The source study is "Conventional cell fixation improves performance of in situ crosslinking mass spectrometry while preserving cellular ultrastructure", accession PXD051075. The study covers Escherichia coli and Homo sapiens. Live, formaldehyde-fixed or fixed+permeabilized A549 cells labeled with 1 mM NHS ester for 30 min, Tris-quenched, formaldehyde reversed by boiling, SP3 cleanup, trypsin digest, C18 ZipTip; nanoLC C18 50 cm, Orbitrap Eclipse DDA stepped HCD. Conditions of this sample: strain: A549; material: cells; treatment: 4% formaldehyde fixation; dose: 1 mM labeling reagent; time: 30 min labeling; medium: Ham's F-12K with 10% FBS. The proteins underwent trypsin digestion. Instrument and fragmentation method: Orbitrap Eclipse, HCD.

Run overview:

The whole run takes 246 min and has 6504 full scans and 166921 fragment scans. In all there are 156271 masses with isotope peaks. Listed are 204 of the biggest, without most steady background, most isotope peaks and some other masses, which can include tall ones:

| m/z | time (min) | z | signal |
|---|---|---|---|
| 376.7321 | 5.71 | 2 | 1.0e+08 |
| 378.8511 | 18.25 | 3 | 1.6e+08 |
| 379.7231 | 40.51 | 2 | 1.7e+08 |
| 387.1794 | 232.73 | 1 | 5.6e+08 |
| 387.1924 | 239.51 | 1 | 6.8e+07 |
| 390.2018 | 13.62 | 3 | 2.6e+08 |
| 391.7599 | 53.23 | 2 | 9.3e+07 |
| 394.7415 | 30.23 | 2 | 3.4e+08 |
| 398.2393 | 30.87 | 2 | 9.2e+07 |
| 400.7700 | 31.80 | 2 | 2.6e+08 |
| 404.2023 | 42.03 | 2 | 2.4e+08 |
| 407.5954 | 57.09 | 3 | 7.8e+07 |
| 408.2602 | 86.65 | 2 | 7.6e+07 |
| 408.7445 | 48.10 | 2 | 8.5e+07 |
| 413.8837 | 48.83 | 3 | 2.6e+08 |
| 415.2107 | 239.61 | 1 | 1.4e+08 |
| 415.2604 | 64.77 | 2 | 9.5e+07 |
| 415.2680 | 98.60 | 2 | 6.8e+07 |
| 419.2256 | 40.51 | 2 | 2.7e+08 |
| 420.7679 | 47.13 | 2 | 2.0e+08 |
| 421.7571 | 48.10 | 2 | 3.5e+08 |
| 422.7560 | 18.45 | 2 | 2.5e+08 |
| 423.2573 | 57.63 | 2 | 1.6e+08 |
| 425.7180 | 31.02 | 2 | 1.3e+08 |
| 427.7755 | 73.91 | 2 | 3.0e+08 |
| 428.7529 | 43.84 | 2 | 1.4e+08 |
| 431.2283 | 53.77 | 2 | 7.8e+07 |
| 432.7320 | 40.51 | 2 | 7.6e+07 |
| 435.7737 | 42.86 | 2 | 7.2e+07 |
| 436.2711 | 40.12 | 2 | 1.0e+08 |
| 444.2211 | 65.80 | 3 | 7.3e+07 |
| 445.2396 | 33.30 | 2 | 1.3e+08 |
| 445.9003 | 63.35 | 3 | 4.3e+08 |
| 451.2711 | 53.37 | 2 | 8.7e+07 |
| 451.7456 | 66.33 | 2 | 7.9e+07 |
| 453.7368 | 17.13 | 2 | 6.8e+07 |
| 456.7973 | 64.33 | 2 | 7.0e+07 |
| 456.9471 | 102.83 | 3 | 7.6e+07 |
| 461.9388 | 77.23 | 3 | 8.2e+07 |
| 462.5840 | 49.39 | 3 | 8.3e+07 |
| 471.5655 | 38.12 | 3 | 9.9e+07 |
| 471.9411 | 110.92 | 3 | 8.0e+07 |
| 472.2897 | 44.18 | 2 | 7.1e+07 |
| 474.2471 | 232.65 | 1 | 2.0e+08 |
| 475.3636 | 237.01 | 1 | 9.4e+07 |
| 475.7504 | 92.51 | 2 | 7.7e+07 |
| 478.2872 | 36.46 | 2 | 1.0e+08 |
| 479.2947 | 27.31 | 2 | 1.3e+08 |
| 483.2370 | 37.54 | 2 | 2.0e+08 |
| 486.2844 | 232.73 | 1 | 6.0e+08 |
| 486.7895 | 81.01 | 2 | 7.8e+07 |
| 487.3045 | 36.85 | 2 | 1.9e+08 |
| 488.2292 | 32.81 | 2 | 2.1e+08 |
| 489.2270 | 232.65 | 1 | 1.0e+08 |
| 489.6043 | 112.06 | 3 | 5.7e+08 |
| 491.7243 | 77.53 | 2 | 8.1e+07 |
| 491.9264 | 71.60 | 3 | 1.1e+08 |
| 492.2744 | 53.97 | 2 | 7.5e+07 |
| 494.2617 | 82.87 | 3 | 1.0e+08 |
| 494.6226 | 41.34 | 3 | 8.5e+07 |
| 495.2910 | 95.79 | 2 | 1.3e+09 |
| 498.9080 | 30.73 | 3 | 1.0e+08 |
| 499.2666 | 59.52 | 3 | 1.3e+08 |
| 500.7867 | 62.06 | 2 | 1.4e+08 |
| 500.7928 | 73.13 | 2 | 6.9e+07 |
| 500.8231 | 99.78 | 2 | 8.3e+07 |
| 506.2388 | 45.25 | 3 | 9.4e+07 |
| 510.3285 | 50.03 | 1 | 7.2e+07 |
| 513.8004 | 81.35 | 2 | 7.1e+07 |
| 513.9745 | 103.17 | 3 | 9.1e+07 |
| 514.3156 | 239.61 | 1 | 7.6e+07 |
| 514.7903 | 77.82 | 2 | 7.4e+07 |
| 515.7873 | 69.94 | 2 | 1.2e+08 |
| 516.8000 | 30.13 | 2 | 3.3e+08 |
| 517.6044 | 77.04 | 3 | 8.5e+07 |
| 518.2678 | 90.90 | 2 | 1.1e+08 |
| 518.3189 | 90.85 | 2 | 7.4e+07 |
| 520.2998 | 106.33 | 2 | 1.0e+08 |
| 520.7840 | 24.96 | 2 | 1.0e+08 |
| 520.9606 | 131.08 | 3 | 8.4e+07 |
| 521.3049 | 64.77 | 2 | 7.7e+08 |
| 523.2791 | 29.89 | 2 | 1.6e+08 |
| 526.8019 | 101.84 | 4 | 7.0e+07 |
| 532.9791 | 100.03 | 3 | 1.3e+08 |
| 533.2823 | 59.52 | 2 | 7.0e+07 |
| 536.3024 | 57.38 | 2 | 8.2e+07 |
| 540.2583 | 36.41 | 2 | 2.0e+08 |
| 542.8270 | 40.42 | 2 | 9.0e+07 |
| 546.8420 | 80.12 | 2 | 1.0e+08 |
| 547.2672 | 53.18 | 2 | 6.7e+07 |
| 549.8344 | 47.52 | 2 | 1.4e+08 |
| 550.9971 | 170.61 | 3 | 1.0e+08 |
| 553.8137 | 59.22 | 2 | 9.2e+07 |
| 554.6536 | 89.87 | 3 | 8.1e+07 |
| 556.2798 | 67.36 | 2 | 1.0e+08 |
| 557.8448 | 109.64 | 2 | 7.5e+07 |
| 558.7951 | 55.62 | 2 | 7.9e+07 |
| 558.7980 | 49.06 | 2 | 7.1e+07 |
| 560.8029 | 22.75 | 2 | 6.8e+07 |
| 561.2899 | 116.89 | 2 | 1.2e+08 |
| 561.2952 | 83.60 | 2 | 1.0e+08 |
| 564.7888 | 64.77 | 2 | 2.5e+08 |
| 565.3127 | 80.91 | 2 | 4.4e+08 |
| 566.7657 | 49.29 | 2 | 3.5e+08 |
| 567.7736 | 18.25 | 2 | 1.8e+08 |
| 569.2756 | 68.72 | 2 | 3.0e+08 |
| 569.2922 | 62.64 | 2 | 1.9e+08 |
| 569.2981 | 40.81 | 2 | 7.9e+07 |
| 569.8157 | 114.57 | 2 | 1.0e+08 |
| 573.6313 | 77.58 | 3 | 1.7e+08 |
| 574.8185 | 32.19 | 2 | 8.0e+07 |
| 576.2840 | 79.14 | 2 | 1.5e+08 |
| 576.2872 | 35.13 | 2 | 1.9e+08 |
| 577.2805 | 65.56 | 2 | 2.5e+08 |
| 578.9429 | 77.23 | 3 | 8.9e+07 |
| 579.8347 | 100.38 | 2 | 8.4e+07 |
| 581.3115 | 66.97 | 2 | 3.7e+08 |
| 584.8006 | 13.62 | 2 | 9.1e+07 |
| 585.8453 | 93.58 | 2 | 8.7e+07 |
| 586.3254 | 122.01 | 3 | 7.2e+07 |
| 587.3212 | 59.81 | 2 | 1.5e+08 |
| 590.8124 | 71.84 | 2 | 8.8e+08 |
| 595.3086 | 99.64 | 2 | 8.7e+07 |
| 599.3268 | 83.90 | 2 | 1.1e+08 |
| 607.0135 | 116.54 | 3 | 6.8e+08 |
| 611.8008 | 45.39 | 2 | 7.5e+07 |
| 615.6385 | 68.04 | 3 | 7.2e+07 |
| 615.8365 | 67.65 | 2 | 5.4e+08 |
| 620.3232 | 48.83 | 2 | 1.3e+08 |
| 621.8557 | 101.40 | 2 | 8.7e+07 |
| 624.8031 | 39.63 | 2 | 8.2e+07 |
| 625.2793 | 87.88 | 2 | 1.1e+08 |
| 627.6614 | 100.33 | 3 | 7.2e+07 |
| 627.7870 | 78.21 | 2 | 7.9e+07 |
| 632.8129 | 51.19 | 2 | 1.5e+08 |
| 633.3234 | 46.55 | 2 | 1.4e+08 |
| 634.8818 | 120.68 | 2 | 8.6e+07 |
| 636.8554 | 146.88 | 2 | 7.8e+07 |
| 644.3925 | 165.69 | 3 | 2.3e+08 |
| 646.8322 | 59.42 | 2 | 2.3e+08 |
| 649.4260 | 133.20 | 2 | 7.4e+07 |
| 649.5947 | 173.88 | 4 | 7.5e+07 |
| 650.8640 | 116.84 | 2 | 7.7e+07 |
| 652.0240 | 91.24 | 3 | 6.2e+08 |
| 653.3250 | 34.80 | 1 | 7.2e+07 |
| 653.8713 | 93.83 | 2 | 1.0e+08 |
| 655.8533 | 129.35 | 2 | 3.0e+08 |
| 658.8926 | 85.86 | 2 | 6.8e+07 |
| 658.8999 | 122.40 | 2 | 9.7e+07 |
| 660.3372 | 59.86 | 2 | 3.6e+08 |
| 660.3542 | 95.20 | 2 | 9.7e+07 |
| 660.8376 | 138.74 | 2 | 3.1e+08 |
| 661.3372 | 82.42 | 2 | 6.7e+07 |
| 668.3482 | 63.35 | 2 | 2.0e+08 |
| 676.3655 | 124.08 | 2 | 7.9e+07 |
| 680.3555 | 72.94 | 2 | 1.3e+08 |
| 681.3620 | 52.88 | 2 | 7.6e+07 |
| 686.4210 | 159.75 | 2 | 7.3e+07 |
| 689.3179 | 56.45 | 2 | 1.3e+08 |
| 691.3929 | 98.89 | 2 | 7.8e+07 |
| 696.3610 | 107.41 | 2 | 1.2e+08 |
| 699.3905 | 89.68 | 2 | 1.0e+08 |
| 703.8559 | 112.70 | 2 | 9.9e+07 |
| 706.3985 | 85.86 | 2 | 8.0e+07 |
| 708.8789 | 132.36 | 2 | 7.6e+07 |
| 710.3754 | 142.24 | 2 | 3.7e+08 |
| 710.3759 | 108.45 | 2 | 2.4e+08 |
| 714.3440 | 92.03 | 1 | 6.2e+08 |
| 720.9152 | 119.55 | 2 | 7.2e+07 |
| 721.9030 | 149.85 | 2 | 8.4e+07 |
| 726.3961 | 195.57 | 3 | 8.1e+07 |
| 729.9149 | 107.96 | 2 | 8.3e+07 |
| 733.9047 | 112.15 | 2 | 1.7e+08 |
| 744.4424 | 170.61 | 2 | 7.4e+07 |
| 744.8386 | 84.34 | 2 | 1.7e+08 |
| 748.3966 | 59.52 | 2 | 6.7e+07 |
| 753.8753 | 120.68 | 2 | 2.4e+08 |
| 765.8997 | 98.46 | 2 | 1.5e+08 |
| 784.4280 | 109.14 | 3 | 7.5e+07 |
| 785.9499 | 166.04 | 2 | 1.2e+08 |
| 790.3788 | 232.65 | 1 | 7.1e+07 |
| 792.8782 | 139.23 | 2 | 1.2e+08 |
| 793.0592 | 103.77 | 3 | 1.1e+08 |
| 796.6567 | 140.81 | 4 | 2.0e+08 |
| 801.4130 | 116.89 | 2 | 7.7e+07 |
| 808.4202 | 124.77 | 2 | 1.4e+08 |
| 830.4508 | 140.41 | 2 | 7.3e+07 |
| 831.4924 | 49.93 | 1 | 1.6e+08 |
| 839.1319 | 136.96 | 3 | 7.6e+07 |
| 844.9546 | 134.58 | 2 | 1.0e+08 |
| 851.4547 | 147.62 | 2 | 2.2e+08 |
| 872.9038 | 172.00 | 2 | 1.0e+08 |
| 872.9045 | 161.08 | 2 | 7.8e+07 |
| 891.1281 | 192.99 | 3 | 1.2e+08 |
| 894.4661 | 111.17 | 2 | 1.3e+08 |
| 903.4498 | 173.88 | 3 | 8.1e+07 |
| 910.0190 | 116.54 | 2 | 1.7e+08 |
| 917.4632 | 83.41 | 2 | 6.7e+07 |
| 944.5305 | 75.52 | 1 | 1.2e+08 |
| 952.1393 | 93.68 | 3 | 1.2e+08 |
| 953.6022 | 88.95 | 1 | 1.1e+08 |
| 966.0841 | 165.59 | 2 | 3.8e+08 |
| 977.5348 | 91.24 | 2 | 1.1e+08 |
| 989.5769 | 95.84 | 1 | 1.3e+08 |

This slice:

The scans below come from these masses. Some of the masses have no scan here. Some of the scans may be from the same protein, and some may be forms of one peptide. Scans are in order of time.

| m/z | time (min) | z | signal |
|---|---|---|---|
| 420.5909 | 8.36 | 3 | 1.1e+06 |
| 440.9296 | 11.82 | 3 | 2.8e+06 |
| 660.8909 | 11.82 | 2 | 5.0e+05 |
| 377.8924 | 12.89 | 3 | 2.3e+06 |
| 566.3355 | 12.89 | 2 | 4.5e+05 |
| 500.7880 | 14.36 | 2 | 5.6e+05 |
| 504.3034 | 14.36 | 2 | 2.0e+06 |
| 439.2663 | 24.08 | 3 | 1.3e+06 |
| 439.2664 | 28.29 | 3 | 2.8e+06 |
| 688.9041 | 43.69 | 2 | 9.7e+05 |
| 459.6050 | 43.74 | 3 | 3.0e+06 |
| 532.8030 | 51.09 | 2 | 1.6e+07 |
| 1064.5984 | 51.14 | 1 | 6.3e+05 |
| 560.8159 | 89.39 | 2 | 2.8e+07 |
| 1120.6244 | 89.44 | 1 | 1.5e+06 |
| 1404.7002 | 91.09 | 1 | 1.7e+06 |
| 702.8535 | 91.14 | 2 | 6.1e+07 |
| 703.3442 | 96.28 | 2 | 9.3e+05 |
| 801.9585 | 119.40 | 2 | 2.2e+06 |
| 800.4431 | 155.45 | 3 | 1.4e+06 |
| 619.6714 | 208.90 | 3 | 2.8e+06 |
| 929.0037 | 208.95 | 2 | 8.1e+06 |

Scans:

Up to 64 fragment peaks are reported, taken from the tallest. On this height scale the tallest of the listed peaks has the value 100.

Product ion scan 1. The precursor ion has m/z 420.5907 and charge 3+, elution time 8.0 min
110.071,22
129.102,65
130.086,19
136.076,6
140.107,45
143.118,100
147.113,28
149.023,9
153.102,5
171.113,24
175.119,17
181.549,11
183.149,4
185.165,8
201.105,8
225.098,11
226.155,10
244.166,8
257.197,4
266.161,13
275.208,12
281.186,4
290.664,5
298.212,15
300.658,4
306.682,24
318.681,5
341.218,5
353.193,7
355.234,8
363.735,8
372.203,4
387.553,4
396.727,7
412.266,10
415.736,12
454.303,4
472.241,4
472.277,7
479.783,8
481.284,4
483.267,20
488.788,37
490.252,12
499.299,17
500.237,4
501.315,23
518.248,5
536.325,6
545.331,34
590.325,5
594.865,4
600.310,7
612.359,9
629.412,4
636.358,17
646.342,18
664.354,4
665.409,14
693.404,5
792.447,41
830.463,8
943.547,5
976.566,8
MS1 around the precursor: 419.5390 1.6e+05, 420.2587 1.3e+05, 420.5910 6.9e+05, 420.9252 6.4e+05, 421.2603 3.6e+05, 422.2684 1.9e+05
Ranking:
#1 AVLK[+56.0262]GVHSHKK (probable)
Source protein: Large ribosomal subunit protein uL23 (RPL23A, P62750)
Peak assignments:
143.12: a2
129.10: y1-18
792.45: y7
488.79: y8^2+
545.33: y9^2+
147.11: y1
171.11: b2
110.07: imm. H
130.09: y1-17
636.36: y5
499.30: y4
298.21: internal LK[+56.0262]
266.16: internal HK
490.25: internal HSHK
275.21: y2
225.10: internal HS
412.27: y3
976.57: y8
479.78: y8-18^2+
355.23: internal LK[+56.0262]G
396.73: y7^2+
353.19: internal SHK
536.33: y9-18^2+
341.22: internal K[+56.0262]GV
153.10: b2-18
318.68: y5^2+
454.30: internal VLK[+56.0262]G
481.28: y4-18
594.87: y10^2+
257.20: y2-18

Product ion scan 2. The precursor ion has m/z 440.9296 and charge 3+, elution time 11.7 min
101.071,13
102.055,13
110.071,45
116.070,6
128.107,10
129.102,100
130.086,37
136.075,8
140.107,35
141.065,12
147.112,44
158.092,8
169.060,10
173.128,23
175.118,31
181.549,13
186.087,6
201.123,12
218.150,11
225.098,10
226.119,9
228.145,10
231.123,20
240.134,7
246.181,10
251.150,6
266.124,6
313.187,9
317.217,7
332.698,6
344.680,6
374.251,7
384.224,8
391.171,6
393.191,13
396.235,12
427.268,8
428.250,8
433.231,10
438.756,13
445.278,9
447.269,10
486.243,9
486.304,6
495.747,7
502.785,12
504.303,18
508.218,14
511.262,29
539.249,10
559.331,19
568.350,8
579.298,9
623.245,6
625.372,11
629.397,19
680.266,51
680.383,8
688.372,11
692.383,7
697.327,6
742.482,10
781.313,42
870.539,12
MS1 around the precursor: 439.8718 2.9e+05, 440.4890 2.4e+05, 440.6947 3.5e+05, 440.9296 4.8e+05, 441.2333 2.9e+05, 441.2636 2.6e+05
Ranking:
#1 ANKHQIK[+56.0262]QAVK (probable)
Source protein: Large ribosomal subunit protein uL23 (RPL23A, P62750)
Peak assignments:
129.10: y1-18
110.07: imm. H
147.11: y1
130.09: y1-17
629.40: y5
504.30: y8^2+
438.76: b7^2+
101.07: imm. Q
502.79: b8^2+
870.54: y7
625.37: y10^2+
742.48: y6
169.06: b2-17
246.18: y2
433.23: b4-18
445.28: y4
579.30: b5
384.22: internal K[+56.0262]QA
568.35: y9^2+
428.25: y4-17
158.09: a2
427.27: y4-18
317.22: y3
692.38: b6
186.09: b2

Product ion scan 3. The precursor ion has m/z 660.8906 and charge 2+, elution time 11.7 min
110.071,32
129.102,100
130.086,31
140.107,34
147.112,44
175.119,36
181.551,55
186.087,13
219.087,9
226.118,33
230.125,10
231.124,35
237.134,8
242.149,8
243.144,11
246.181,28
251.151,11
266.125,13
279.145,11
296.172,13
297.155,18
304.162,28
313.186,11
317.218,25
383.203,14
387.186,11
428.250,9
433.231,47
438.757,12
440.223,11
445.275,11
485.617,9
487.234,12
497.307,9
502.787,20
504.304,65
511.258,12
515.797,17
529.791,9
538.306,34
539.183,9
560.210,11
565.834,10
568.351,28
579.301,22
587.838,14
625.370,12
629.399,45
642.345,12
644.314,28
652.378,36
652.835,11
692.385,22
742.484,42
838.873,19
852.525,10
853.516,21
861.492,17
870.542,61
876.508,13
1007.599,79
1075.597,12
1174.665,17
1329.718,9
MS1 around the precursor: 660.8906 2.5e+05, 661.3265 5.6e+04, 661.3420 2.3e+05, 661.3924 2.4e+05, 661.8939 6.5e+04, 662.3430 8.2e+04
Same neutral mass as scan 2, in a different charge state and at about the same time. Shared peaks include that scan's y3, y4, y5, y6, y7, y8^2+, y9^2+ and y10^2+.
Ranking:
#1 ANKHQIK[+56.0262]QAVK (probable)
Source protein: Large ribosomal subunit protein uL23 (RPL23A, P62750)
Peak assignments:
129.10: y1-18
1007.60: y8
504.30: y8^2+
870.54: y7
433.23: b4-18
629.40: y5
147.11: y1
742.48: y6
652.38: precursor-17^2+
538.31: b9^2+
110.07: imm. H
130.09: y1-17
246.18: y2
568.35: y9^2+
317.22: y3
579.30: b5
692.39: b6
853.52: y7-17
502.79: b8^2+
297.16: b3-17
1174.67: b10
587.84: b10^2+
186.09: b2
876.51: b7
296.17: b3-18
266.13: internal HQ
625.37: y10^2+
438.76: b7^2+
1075.60: b9
243.14: internal NK
313.19: internal K[+56.0262]Q
445.28: y4
529.79: b9-17^2+
497.31: internal IK[+56.0262]QA
428.25: y4-17
242.15: internal QI

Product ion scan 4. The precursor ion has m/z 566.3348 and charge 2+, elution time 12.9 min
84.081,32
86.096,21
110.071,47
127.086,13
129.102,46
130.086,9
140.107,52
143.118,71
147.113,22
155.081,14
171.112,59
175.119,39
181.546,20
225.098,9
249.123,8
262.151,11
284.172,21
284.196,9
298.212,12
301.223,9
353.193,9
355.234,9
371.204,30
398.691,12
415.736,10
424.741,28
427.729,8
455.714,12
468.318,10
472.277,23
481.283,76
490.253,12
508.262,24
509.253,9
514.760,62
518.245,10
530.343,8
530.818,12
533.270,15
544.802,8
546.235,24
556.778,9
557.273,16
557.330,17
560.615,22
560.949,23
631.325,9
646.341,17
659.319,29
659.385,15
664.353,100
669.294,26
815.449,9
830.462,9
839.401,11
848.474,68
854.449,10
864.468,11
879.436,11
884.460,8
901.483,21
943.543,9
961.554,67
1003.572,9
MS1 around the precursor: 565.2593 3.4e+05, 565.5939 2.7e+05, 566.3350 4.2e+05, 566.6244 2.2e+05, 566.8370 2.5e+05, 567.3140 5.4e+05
Against scan 1, this peptide measures about 128.10 Da lighter. Recurring here: that scan's b2 and y1. Moved by the same mass: scan 1's y3 to 284.17 (y2 here), y4 to 371.20 (y3 here), y5 to 508.26 (y4 here), y7 to 664.35 (y6 here), y8 to 848.47 (y7 here).
Ranking:
#1 AVLK[+56.0262]GVHSHK (probable)
Source protein: Large ribosomal subunit protein uL23 (RPL23A, P62750)
Peak assignments:
664.35: y6
481.28: y8^2+
143.12: a2
848.47: y7
961.55: y8
171.11: b2
110.07: imm. H
129.10: y1-18
84.08: imm. K-17
371.20: y3
424.74: y7^2+
508.26: y4
472.28: y8-18^2+
147.11: y1
284.17: y2
86.10: imm. L/I
557.33: precursor-18^2+
646.34: y6-18
490.25: y4-18
530.82: y9^2+
298.21: internal LK[+56.0262]
468.32: b4
415.74: y7-18^2+
225.10: internal HS
353.19: y3-18
284.20: b3
130.09: y1-17
355.23: internal LK[+56.0262]G
830.46: y7-18
943.54: y8-18

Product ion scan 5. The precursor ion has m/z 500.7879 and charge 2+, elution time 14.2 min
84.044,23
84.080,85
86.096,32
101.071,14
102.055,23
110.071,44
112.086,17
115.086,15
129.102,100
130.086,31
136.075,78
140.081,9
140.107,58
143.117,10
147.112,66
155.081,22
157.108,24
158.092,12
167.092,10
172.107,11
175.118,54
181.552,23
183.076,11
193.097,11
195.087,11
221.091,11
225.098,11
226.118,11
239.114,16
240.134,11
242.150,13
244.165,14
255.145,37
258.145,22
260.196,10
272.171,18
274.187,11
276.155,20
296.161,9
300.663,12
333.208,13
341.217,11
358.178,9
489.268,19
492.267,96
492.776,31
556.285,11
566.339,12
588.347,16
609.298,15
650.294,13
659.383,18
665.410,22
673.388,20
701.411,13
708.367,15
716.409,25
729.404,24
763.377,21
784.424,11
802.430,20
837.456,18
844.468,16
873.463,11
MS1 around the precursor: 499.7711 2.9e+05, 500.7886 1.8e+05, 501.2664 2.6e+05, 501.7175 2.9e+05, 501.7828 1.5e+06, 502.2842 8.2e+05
Ranking:
#1 RQPK[+56.0262]YPR (probable)
Source protein: Large ribosomal subunit protein uL23 (RPL23A, P62750)
Peak assignments:
136.08: imm. Y
175.12: y1
255.15: y2-17
716.41: y5
729.40: b5
157.11: y1-18
84.04: imm. Q-17
272.17: y2
112.09: imm. R-17
844.47: y6
101.07: imm. Q
701.41: a5
566.34: b4
158.09: y1-17

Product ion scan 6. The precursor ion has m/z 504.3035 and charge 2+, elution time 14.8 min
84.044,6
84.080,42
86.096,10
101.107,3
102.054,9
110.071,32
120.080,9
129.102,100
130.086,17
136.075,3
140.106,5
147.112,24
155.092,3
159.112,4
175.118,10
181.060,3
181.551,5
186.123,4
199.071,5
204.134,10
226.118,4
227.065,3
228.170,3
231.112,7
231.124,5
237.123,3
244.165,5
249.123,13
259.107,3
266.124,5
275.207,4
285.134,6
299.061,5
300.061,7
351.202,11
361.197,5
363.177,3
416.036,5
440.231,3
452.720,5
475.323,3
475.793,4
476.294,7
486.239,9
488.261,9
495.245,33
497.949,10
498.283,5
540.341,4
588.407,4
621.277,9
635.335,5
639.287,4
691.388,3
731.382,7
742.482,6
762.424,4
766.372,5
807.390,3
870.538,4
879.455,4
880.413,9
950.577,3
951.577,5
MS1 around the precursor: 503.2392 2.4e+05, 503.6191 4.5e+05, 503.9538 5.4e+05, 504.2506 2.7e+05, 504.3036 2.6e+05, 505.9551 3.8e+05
Relative to scan 3, the neutral mass is about 313.17 Da lighter. Shared peaks include scan 3's y1, y6 and y7. Shifted by that mass: that scan's b5 to 266.12 (b2 here), b9 to 762.42 (b6 here).
Ranking:
#1 HQIK[+56.0262]QAVK (likely)
Source protein: Large ribosomal subunit protein uL23 (RPL23A, P62750), if the peptide is right
Peak assignments:
129.10: y1-18
84.08: imm. K-17
110.07: imm. H
147.11: y1
130.09: y1-17
86.10: imm. L/I
84.04: imm. Q-17
742.48: y6
266.12: b2
361.20: b3-18
870.54: y7
762.42: b6
228.17: y2-18
691.39: b5
101.11: imm. K

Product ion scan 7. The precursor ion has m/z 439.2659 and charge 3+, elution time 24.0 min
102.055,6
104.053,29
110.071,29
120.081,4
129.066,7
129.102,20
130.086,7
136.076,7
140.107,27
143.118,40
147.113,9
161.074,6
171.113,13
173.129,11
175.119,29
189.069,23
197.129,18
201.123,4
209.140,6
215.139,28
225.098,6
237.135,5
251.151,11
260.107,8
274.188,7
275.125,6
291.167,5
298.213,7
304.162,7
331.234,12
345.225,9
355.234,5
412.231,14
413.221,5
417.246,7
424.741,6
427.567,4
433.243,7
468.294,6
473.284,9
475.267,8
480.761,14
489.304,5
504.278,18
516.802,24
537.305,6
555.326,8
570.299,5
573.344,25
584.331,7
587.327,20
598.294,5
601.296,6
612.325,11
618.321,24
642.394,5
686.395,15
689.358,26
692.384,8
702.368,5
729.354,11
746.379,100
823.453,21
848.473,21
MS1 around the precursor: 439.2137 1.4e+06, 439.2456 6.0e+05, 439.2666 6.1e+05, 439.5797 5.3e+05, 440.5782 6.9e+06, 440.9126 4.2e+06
Against scan 1, the neutral mass is about 56.03 Da heavier. Recurring here: that scan's b2 and y1. Moved by the same mass: that scan's y2 to 331.23, y3 to 468.29, y4 to 555.33, y5 to 692.38, y7 to 848.47.
Ranking:
#1 AVLK[+56.0262]GVHSHK[+56.0262]K (probable)
Source protein: Large ribosomal subunit protein uL23 (RPL23A, P62750)
Peak assignments:
143.12: a2
110.07: imm. H
573.34: y9^2+
516.80: y8^2+
848.47: y7
129.10: y1-18
171.11: b2
331.23: y2
147.11: y1
555.33: y4
692.38: y5
130.09: y1-17
468.29: y3
424.74: y7^2+
355.23: internal LK[+56.0262]G

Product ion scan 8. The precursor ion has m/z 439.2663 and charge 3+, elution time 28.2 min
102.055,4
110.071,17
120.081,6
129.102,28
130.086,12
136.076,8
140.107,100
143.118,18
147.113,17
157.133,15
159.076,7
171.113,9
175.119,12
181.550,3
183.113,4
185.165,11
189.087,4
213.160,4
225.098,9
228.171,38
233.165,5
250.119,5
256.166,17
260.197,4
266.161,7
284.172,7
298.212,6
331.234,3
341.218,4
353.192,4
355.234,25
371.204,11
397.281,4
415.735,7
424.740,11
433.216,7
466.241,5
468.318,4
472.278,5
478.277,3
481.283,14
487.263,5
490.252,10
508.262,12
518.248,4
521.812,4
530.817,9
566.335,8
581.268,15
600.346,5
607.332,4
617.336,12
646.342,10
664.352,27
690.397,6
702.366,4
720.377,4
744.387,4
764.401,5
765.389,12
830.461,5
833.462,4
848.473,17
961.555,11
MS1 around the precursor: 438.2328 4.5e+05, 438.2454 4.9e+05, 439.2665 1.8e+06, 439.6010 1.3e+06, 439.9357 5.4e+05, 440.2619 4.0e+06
Against scan 4, the neutral mass is about 184.12 Da heavier. The peaks in common include that scan's y3, y4, y6, y7, y7^2+, y8, y8^2+ and y9^2+. Moved by the same mass: that scan's b2 to 355.23 (b3 here), b3 to 468.32 (b4 here).
Ranking:
#1 K[+56.0262]AVLK[+56.0262]GVHSHK (probable)
Source protein: Large ribosomal subunit protein uL23 (RPL23A, P62750)
Peak assignments:
228.17: a2
129.10: y1-18
664.35: y6
355.23: b3
143.12: internal AV-28
848.47: y7
110.07: imm. H
256.17: b2
147.11: y1
157.13: a1
481.28: y8^2+
130.09: y1-17
508.26: y4
424.74: y7^2+
371.20: y3
961.56: y8
185.17: internal VL-28
646.34: y6-18
490.25: y4-18
171.11: internal AV
225.10: internal HS
530.82: y9^2+
566.34: y10^2+
266.16: y2-18
415.74: y7-18^2+
284.17: y2
298.21: internal LK[+56.0262]
830.46: y7-18
472.28: y8-18^2+
468.32: b4
397.28: internal VLK[+56.0262]
341.22: internal K[+56.0262]GV
213.16: internal VL
521.81: y9-18^2+
607.33: y5
353.19: y3-18
478.28: internal K[+56.0262]GVH

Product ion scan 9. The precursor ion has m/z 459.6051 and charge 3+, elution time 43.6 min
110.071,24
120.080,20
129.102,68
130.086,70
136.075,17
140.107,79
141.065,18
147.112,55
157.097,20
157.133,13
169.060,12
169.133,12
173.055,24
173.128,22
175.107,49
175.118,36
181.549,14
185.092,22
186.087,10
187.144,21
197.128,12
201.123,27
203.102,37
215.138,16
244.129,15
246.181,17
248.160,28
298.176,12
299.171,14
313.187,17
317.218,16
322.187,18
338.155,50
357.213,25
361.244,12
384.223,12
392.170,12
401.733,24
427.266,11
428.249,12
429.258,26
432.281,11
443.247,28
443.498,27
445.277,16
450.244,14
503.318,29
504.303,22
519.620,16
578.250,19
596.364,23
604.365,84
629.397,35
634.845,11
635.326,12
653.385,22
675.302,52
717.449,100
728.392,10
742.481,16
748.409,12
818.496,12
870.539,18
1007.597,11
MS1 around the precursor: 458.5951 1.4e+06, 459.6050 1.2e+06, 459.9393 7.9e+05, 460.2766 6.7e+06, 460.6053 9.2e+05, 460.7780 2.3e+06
Relative to scan 2, the neutral mass is about 56.03 Da heavier. Recurring here: that scan's y1, y2, y3, y4, y5, y6, y7 and y8^2+. Moved by the same mass, divided by the ion's charge: that scan's b5 to 635.33, b6 to 748.41, y9^2+ to 596.36, y10^2+ to 653.39.
Ranking:
#1 ANK[+56.0262]HQIK[+56.0262]QAVK (probable)
Source protein: Large ribosomal subunit protein uL23 (RPL23A, P62750)
Peak assignments:
130.09: y1-17
129.10: y1-18
147.11: y1
629.40: y5
110.07: imm. H
596.36: y9^2+
653.39: y10^2+
504.30: y8^2+
870.54: y7
246.18: y2
317.22: y3
742.48: y6
445.28: y4
299.17: internal QAV
450.24: internal K[+56.0262]HQ
169.06: b2-17
635.33: b5
748.41: b6
384.22: internal K[+56.0262]QA
428.25: y4-17
1007.60: y8
427.27: y4-18
186.09: b2

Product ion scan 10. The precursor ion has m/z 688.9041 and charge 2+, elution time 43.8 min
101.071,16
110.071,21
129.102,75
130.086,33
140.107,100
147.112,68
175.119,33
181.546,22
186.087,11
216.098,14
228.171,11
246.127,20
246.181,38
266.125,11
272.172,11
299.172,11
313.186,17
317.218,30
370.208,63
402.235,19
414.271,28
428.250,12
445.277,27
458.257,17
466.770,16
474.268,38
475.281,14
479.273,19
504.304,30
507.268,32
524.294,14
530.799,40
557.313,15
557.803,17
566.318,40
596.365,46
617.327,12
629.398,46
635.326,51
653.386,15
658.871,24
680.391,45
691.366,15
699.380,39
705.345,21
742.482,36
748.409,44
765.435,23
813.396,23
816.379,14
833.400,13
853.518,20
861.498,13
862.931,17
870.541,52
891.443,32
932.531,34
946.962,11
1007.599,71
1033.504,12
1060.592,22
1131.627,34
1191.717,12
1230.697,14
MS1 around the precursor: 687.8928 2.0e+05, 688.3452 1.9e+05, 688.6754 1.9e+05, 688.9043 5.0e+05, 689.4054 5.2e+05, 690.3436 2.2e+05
The same neutral mass as scan 9, at another charge and at about the same time. Shared peaks include that scan's y4, y5, y6, y7, y8, y8^2+, y9^2+ and y10^2+.
Ranking:
#1 ANK[+56.0262]HQIK[+56.0262]QAVK (probable)
Source protein: Large ribosomal subunit protein uL23 (RPL23A, P62750)
Peak assignments:
129.10: y1-18
1007.60: y8
147.11: y1
370.21: b3
870.54: y7
635.33: b5
596.37: y9^2+
629.40: y5
680.39: precursor-17^2+
748.41: b6
566.32: b9^2+
530.80: b8^2+
246.18: y2
742.48: y6
1131.63: b9
932.53: b7
130.09: y1-17
507.27: b4
504.30: y8^2+
317.22: y3
445.28: y4
1060.59: b8
110.07: imm. H
853.52: y7-17
479.27: a4
313.19: internal K[+56.0262]Q
458.26: b7-17^2+
557.80: b9-17^2+
466.77: b7^2+
101.07: imm. Q
557.31: b9-18^2+
653.39: y10^2+
1230.70: b10
428.25: y4-17
1191.72: y9
266.13: internal HQ
186.09: b2
299.17: internal NK[+56.0262]
228.17: y2-18

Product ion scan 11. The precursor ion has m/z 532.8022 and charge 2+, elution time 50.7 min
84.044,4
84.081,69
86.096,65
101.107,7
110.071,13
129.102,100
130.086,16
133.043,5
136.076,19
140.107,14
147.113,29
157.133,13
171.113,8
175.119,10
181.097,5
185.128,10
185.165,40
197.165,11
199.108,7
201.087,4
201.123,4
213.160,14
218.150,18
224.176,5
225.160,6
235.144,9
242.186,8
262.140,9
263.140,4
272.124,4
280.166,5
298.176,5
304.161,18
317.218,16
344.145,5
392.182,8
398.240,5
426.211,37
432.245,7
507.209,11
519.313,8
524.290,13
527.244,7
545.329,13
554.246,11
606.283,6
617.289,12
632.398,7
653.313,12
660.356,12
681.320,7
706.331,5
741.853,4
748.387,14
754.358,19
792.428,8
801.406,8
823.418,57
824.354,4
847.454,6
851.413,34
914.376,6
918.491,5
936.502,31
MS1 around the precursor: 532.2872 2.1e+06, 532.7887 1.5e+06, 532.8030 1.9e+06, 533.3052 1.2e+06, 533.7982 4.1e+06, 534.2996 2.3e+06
Ranking:
#1 KLYDIDVAK (confident)
Source protein: Large ribosomal subunit protein uL23 (RPL23A, P62750)
Peak assignments:
129.10: y1-18
84.08: imm. K-17
86.10: imm. L/I
823.42: y7
936.50: y8
147.11: y1
136.08: imm. Y
218.15: y2
317.22: y3
130.09: y1-17
748.39: b6
545.33: y5
524.29: precursor-17^2+
660.36: y6
507.21: internal YDID
242.19: b2
392.18: internal LYD
432.25: y4
101.11: a1
225.16: b2-17
847.45: b7
344.15: internal DID
224.18: b2-18
918.49: b8
201.12: y2-17
Probable co-eluting peptide: IVPTVYEDK/2 at m/z 532.29, with b2 213.16, y2 262.14, y4 554.25, y5 653.31, y6 754.36, y7 851.41

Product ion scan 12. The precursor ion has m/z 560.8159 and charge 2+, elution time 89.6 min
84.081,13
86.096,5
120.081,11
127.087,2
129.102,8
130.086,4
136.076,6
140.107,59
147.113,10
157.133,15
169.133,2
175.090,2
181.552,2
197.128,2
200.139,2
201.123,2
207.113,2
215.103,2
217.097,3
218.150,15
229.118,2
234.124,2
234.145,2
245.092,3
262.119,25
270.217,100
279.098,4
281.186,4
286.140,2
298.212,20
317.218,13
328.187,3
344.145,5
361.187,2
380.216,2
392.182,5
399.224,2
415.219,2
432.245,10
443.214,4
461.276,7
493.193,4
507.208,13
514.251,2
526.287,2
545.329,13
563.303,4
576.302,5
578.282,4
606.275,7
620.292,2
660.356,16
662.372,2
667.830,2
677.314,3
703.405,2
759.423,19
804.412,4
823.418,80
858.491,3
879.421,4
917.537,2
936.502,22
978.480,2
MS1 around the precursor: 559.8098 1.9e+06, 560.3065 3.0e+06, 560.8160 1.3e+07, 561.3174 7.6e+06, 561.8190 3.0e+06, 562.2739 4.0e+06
Relative to scan 11, the neutral mass is about 56.03 Da heavier. The peaks in common include scan 11's y1, y2, y3, y4, y5, y6, y7 and y8. Shifted by that mass: scan 11's b2 to 298.21, b6 to 804.41.
Ranking:
#1 K[+56.0262]LYDIDVAK (probable)
Source protein: Large ribosomal subunit protein uL23 (RPL23A, P62750)
Peak assignments:
270.22: a2
823.42: y7
936.50: y8
298.21: b2
660.36: y6
157.13: a1
218.15: y2
545.33: y5
317.22: y3
84.08: imm. K-17
507.21: internal YDID
147.11: y1
432.25: y4
129.10: y1-18
461.28: b3
136.08: imm. Y
344.15: internal DID
576.30: b4
392.18: internal LYD
86.10: imm. L/I
130.09: y1-17
281.19: b2-17
443.21: internal DIDV
804.41: b6
279.10: internal YD
328.19: internal IDV
200.14: y2-18
201.12: y2-17
229.12: internal DI
399.22: internal IDVA
215.10: internal DV
286.14: internal DVA
415.22: y4-17

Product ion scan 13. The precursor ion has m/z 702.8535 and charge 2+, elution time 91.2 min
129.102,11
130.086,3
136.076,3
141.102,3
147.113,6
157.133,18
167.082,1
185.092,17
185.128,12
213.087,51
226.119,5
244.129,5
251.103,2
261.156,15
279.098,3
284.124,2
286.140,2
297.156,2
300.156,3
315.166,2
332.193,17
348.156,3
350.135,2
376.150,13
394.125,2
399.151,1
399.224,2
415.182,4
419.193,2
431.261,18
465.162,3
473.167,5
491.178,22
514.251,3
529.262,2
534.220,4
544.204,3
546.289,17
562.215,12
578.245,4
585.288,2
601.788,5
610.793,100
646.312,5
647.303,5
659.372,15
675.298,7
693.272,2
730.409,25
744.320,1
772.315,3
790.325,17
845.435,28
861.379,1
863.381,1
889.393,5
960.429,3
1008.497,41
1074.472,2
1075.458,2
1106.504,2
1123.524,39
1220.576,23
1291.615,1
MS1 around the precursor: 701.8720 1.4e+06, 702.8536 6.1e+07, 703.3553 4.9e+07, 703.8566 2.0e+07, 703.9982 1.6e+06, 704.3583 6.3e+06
Ranking:
#1 LAPDYDALDVANK (confident)
Source protein: Large ribosomal subunit protein uL23 (RPL23A, P62750)
Peak assignments:
610.79: y11^2+
213.09: internal PD
1008.50: y9
1123.52: y10
845.44: y8
730.41: y7
1220.58: y11
491.18: internal PDYD
431.26: y4
157.13: a2
332.19: y3
185.09: internal PD-28
546.29: y5
261.16: y2
659.37: y6
376.15: internal PDY
562.22: internal PDYDA
185.13: b2
129.10: y1-18
675.30: b6
147.11: y1
601.79: y11-18^2+
646.31: y12^2+
244.13: y2-17
647.30: a6
415.18: internal DALD
136.08: imm. Y
300.16: internal DAL
465.16: internal DYDA
279.10: internal DY
130.09: y1-17
350.14: internal YDA
284.12: internal APD
394.13: internal DYD
1106.50: y10-17
315.17: y3-17
399.22: internal ALDV
529.26: y5-17
251.10: internal DY-28
286.14: internal DVA
1291.62: y12

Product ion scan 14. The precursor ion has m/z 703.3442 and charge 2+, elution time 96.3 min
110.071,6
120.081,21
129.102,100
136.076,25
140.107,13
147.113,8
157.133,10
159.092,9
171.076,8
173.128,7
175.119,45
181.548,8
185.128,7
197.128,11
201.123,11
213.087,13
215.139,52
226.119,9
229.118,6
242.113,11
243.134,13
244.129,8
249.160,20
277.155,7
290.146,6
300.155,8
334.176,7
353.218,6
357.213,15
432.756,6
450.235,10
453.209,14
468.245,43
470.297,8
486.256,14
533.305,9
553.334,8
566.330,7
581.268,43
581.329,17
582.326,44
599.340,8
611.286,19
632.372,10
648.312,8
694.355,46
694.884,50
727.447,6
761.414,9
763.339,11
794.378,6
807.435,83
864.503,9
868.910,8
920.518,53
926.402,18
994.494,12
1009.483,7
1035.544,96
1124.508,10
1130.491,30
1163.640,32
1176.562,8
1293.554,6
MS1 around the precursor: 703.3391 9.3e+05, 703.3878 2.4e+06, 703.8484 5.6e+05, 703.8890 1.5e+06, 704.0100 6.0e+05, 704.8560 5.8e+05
Relative to scan 13, the neutral mass is about 0.98 Da heavier. Shared peaks include scan 13's b2 and y1. Shifted by that mass, divided by the ion's charge: that scan's y9 to 1009.48, y10 to 1124.51, y11^2+ to 611.29.
Ranking:
#1 LAPDYDALDVAN[+0.9840]K (possible)
Source protein: Large ribosomal subunit protein uL23 (RPL23A, P62750), if the peptide is right
Peak assignments:
129.10: y1-18
136.08: imm. Y
611.29: y11^2+
157.13: a2
1124.51: y10
147.11: y1
244.13: y2-18
1009.48: y9
185.13: b2

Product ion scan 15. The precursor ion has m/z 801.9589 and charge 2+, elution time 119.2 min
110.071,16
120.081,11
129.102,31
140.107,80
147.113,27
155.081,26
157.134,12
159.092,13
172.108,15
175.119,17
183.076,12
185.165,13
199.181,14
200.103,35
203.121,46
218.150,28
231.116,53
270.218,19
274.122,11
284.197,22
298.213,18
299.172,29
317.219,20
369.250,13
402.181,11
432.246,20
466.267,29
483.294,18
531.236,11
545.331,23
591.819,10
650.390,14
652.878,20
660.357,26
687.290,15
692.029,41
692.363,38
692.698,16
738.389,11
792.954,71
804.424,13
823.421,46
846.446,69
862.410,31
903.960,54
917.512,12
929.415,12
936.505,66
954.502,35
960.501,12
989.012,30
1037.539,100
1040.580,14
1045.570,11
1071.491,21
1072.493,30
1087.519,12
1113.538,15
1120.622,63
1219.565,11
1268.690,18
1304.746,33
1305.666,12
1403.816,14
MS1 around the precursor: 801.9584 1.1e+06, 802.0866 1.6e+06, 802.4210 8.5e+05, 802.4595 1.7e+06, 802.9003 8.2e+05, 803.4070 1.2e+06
Compared with scan 12, this peptide measures about 482.29 Da heavier. The peaks in common include that scan's y1, y2, y3, y4, y5, y6, y7 and y8.
Ranking:
#1 QAVK[+56.0262]K[+56.0262]LYDIDVAK (probable)
Source protein: Large ribosomal subunit protein uL23 (RPL23A, P62750)
Peak assignments:
792.95: precursor-18^2+
936.51: y8
1120.62: y9
823.42: y7
200.10: b2
1304.75: y10
129.10: y1-18
299.17: b3
466.27: b4-17
218.15: y2
147.11: y1
660.36: y6
545.33: y5
652.88: y10^2+
432.25: y4
317.22: y3
483.29: b4
1268.69: b10-18
172.11: a2
650.39: b5-17
1040.58: b8-18
1403.82: y11
183.08: b2-17

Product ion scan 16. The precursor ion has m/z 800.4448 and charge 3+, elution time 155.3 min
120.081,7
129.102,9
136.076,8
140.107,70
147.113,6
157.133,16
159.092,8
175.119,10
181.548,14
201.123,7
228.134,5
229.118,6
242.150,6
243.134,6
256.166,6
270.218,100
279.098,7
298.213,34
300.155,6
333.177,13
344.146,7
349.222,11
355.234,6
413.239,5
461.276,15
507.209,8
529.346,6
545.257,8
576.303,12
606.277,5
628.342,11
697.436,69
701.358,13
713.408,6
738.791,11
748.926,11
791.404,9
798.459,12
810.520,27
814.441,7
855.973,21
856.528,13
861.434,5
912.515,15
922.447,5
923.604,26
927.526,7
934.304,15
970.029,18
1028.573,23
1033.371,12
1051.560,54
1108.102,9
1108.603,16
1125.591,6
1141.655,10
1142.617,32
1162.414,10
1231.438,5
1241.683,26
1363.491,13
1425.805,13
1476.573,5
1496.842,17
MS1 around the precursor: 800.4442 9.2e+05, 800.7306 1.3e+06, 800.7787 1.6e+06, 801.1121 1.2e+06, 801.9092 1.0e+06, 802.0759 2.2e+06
Compared with scan 12, the neutral mass is about 1278.70 Da heavier. The peaks in common include that scan's b2, b3, b4 and y1. Shifted by that mass: that scan's y2 to 1496.84 (y13 here).
Ranking:
#1 K[+56.0262]LYDIDVAK[+56.0262]VNTLIRPDGEK (probable)
Source protein: Large ribosomal subunit protein uL23 (RPL23A, P62750)
Peak assignments:
270.22: a2
1051.56: y18^2+
298.21: b2
1142.62: y10
1241.68: y11
1028.57: y9
855.97: y15^2+
970.03: y17^2+
1496.84: y13
157.13: a1
1108.60: y19^2+ M+1
461.28: b3
912.52: y16^2+
701.36: y6
333.18: y3
1425.81: y12
798.46: y14^2+
576.30: b4
748.93: y13^2+
1108.10: y19^2+
129.10: y1-18
136.08: imm. Y
507.21: internal YDID
545.26: y5
814.44: y7
201.12: internal DI-28
344.15: internal DID
927.53: y8
279.10: internal YD
713.41: y12^2+
355.23: internal VAK[+56.0262]
256.17: internal AK[+56.0262]
1125.59: y10-17
229.12: internal DI
147.11: y1

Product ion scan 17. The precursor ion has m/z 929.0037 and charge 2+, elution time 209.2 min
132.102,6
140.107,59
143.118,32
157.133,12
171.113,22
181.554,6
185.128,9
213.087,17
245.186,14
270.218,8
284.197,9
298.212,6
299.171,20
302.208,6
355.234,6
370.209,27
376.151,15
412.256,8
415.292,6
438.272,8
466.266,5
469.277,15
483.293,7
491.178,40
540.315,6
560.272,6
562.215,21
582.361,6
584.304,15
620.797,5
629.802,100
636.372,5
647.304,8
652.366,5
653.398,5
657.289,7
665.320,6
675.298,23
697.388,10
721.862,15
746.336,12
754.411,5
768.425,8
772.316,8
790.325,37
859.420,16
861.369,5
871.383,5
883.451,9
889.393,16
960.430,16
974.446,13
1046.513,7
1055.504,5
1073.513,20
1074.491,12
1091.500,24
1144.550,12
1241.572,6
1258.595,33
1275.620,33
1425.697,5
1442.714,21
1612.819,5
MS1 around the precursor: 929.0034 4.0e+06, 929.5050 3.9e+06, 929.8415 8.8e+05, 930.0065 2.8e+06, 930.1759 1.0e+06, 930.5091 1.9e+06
Ranking:
#1 LAPDYDALDVANK[+56.0262]IGII (probable)
Source protein: Large ribosomal subunit protein uL23 (RPL23A, P62750)
Peak assignments:
491.18: internal PDYD
1258.60: b12
370.21: internal ANK[+56.0262]
675.30: b6
562.22: internal PDYDA
1442.71: b13
1073.51: b10
859.42: b8
469.28: internal VANK[+56.0262]
721.86: b13^2+
376.15: internal PDY
245.19: y2
974.45: b9
746.34: b7
157.13: a2
1144.55: b11
185.13: b2
284.20: y3-18
412.26: internal NK[+56.0262]I
647.30: a6
483.29: internal ANK[+56.0262]I
657.29: b6-18
415.29: y4
302.21: y3
132.10: y1
1241.57: b12-17
560.27: b5
355.23: internal K[+56.0262]IG
1055.50: b10-18
1612.82: b15
1425.70: b13-17

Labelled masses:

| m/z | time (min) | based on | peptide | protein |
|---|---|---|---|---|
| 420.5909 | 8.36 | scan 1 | AVLK[+56.0262]GVHSHKK | RPL23A |
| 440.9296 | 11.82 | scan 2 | ANKHQIK[+56.0262]QAVK | RPL23A |
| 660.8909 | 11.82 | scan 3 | ANKHQIK[+56.0262]QAVK | RPL23A |
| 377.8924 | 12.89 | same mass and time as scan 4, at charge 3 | AVLK[+56.0262]GVHSHK | RPL23A |
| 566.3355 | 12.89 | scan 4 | AVLK[+56.0262]GVHSHK | RPL23A |
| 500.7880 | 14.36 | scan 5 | RQPK[+56.0262]YPR | RPL23A |
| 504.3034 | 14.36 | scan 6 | HQIK[+56.0262]QAVK (uncertain) | RPL23A, if the peptide is right |
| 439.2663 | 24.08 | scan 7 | AVLK[+56.0262]GVHSHK[+56.0262]K | RPL23A |
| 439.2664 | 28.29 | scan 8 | K[+56.0262]AVLK[+56.0262]GVHSHK | RPL23A |
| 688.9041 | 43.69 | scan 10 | ANK[+56.0262]HQIK[+56.0262]QAVK | RPL23A |
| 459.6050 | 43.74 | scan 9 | ANK[+56.0262]HQIK[+56.0262]QAVK | RPL23A |
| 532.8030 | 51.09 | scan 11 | KLYDIDVAK | RPL23A |
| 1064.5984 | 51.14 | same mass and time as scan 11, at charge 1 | KLYDIDVAK | RPL23A |
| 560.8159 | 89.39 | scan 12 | K[+56.0262]LYDIDVAK | RPL23A |
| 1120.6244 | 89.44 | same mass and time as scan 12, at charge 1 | K[+56.0262]LYDIDVAK | RPL23A |
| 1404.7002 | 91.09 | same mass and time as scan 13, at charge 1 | LAPDYDALDVANK | RPL23A |
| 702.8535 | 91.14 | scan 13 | LAPDYDALDVANK | RPL23A |
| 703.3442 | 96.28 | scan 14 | LAPDYDALDVAN[+0.9840]K (uncertain) | RPL23A, if the peptide is right |
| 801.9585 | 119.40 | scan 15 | QAVK[+56.0262]K[+56.0262]LYDIDVAK | RPL23A |
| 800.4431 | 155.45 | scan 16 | K[+56.0262]LYDIDVAK[+56.0262]VNTLIRPDGEK | RPL23A |
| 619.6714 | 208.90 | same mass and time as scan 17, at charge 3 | LAPDYDALDVANK[+56.0262]IGII | RPL23A |
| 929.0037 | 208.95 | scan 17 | LAPDYDALDVANK[+56.0262]IGII | RPL23A |

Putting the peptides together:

- Scans 1, 2, 3, 4, 5, 7, 8, 9, 10, 11, 12, 13, 15, 16 and 17: 10 peptides of Large ribosomal subunit protein uL23 (RPL23A, P62750). These scans cover residues 26-37, 56-62, 104-134 and 140-156 of its 156 residues. Scans 6 and 14 may belong here too.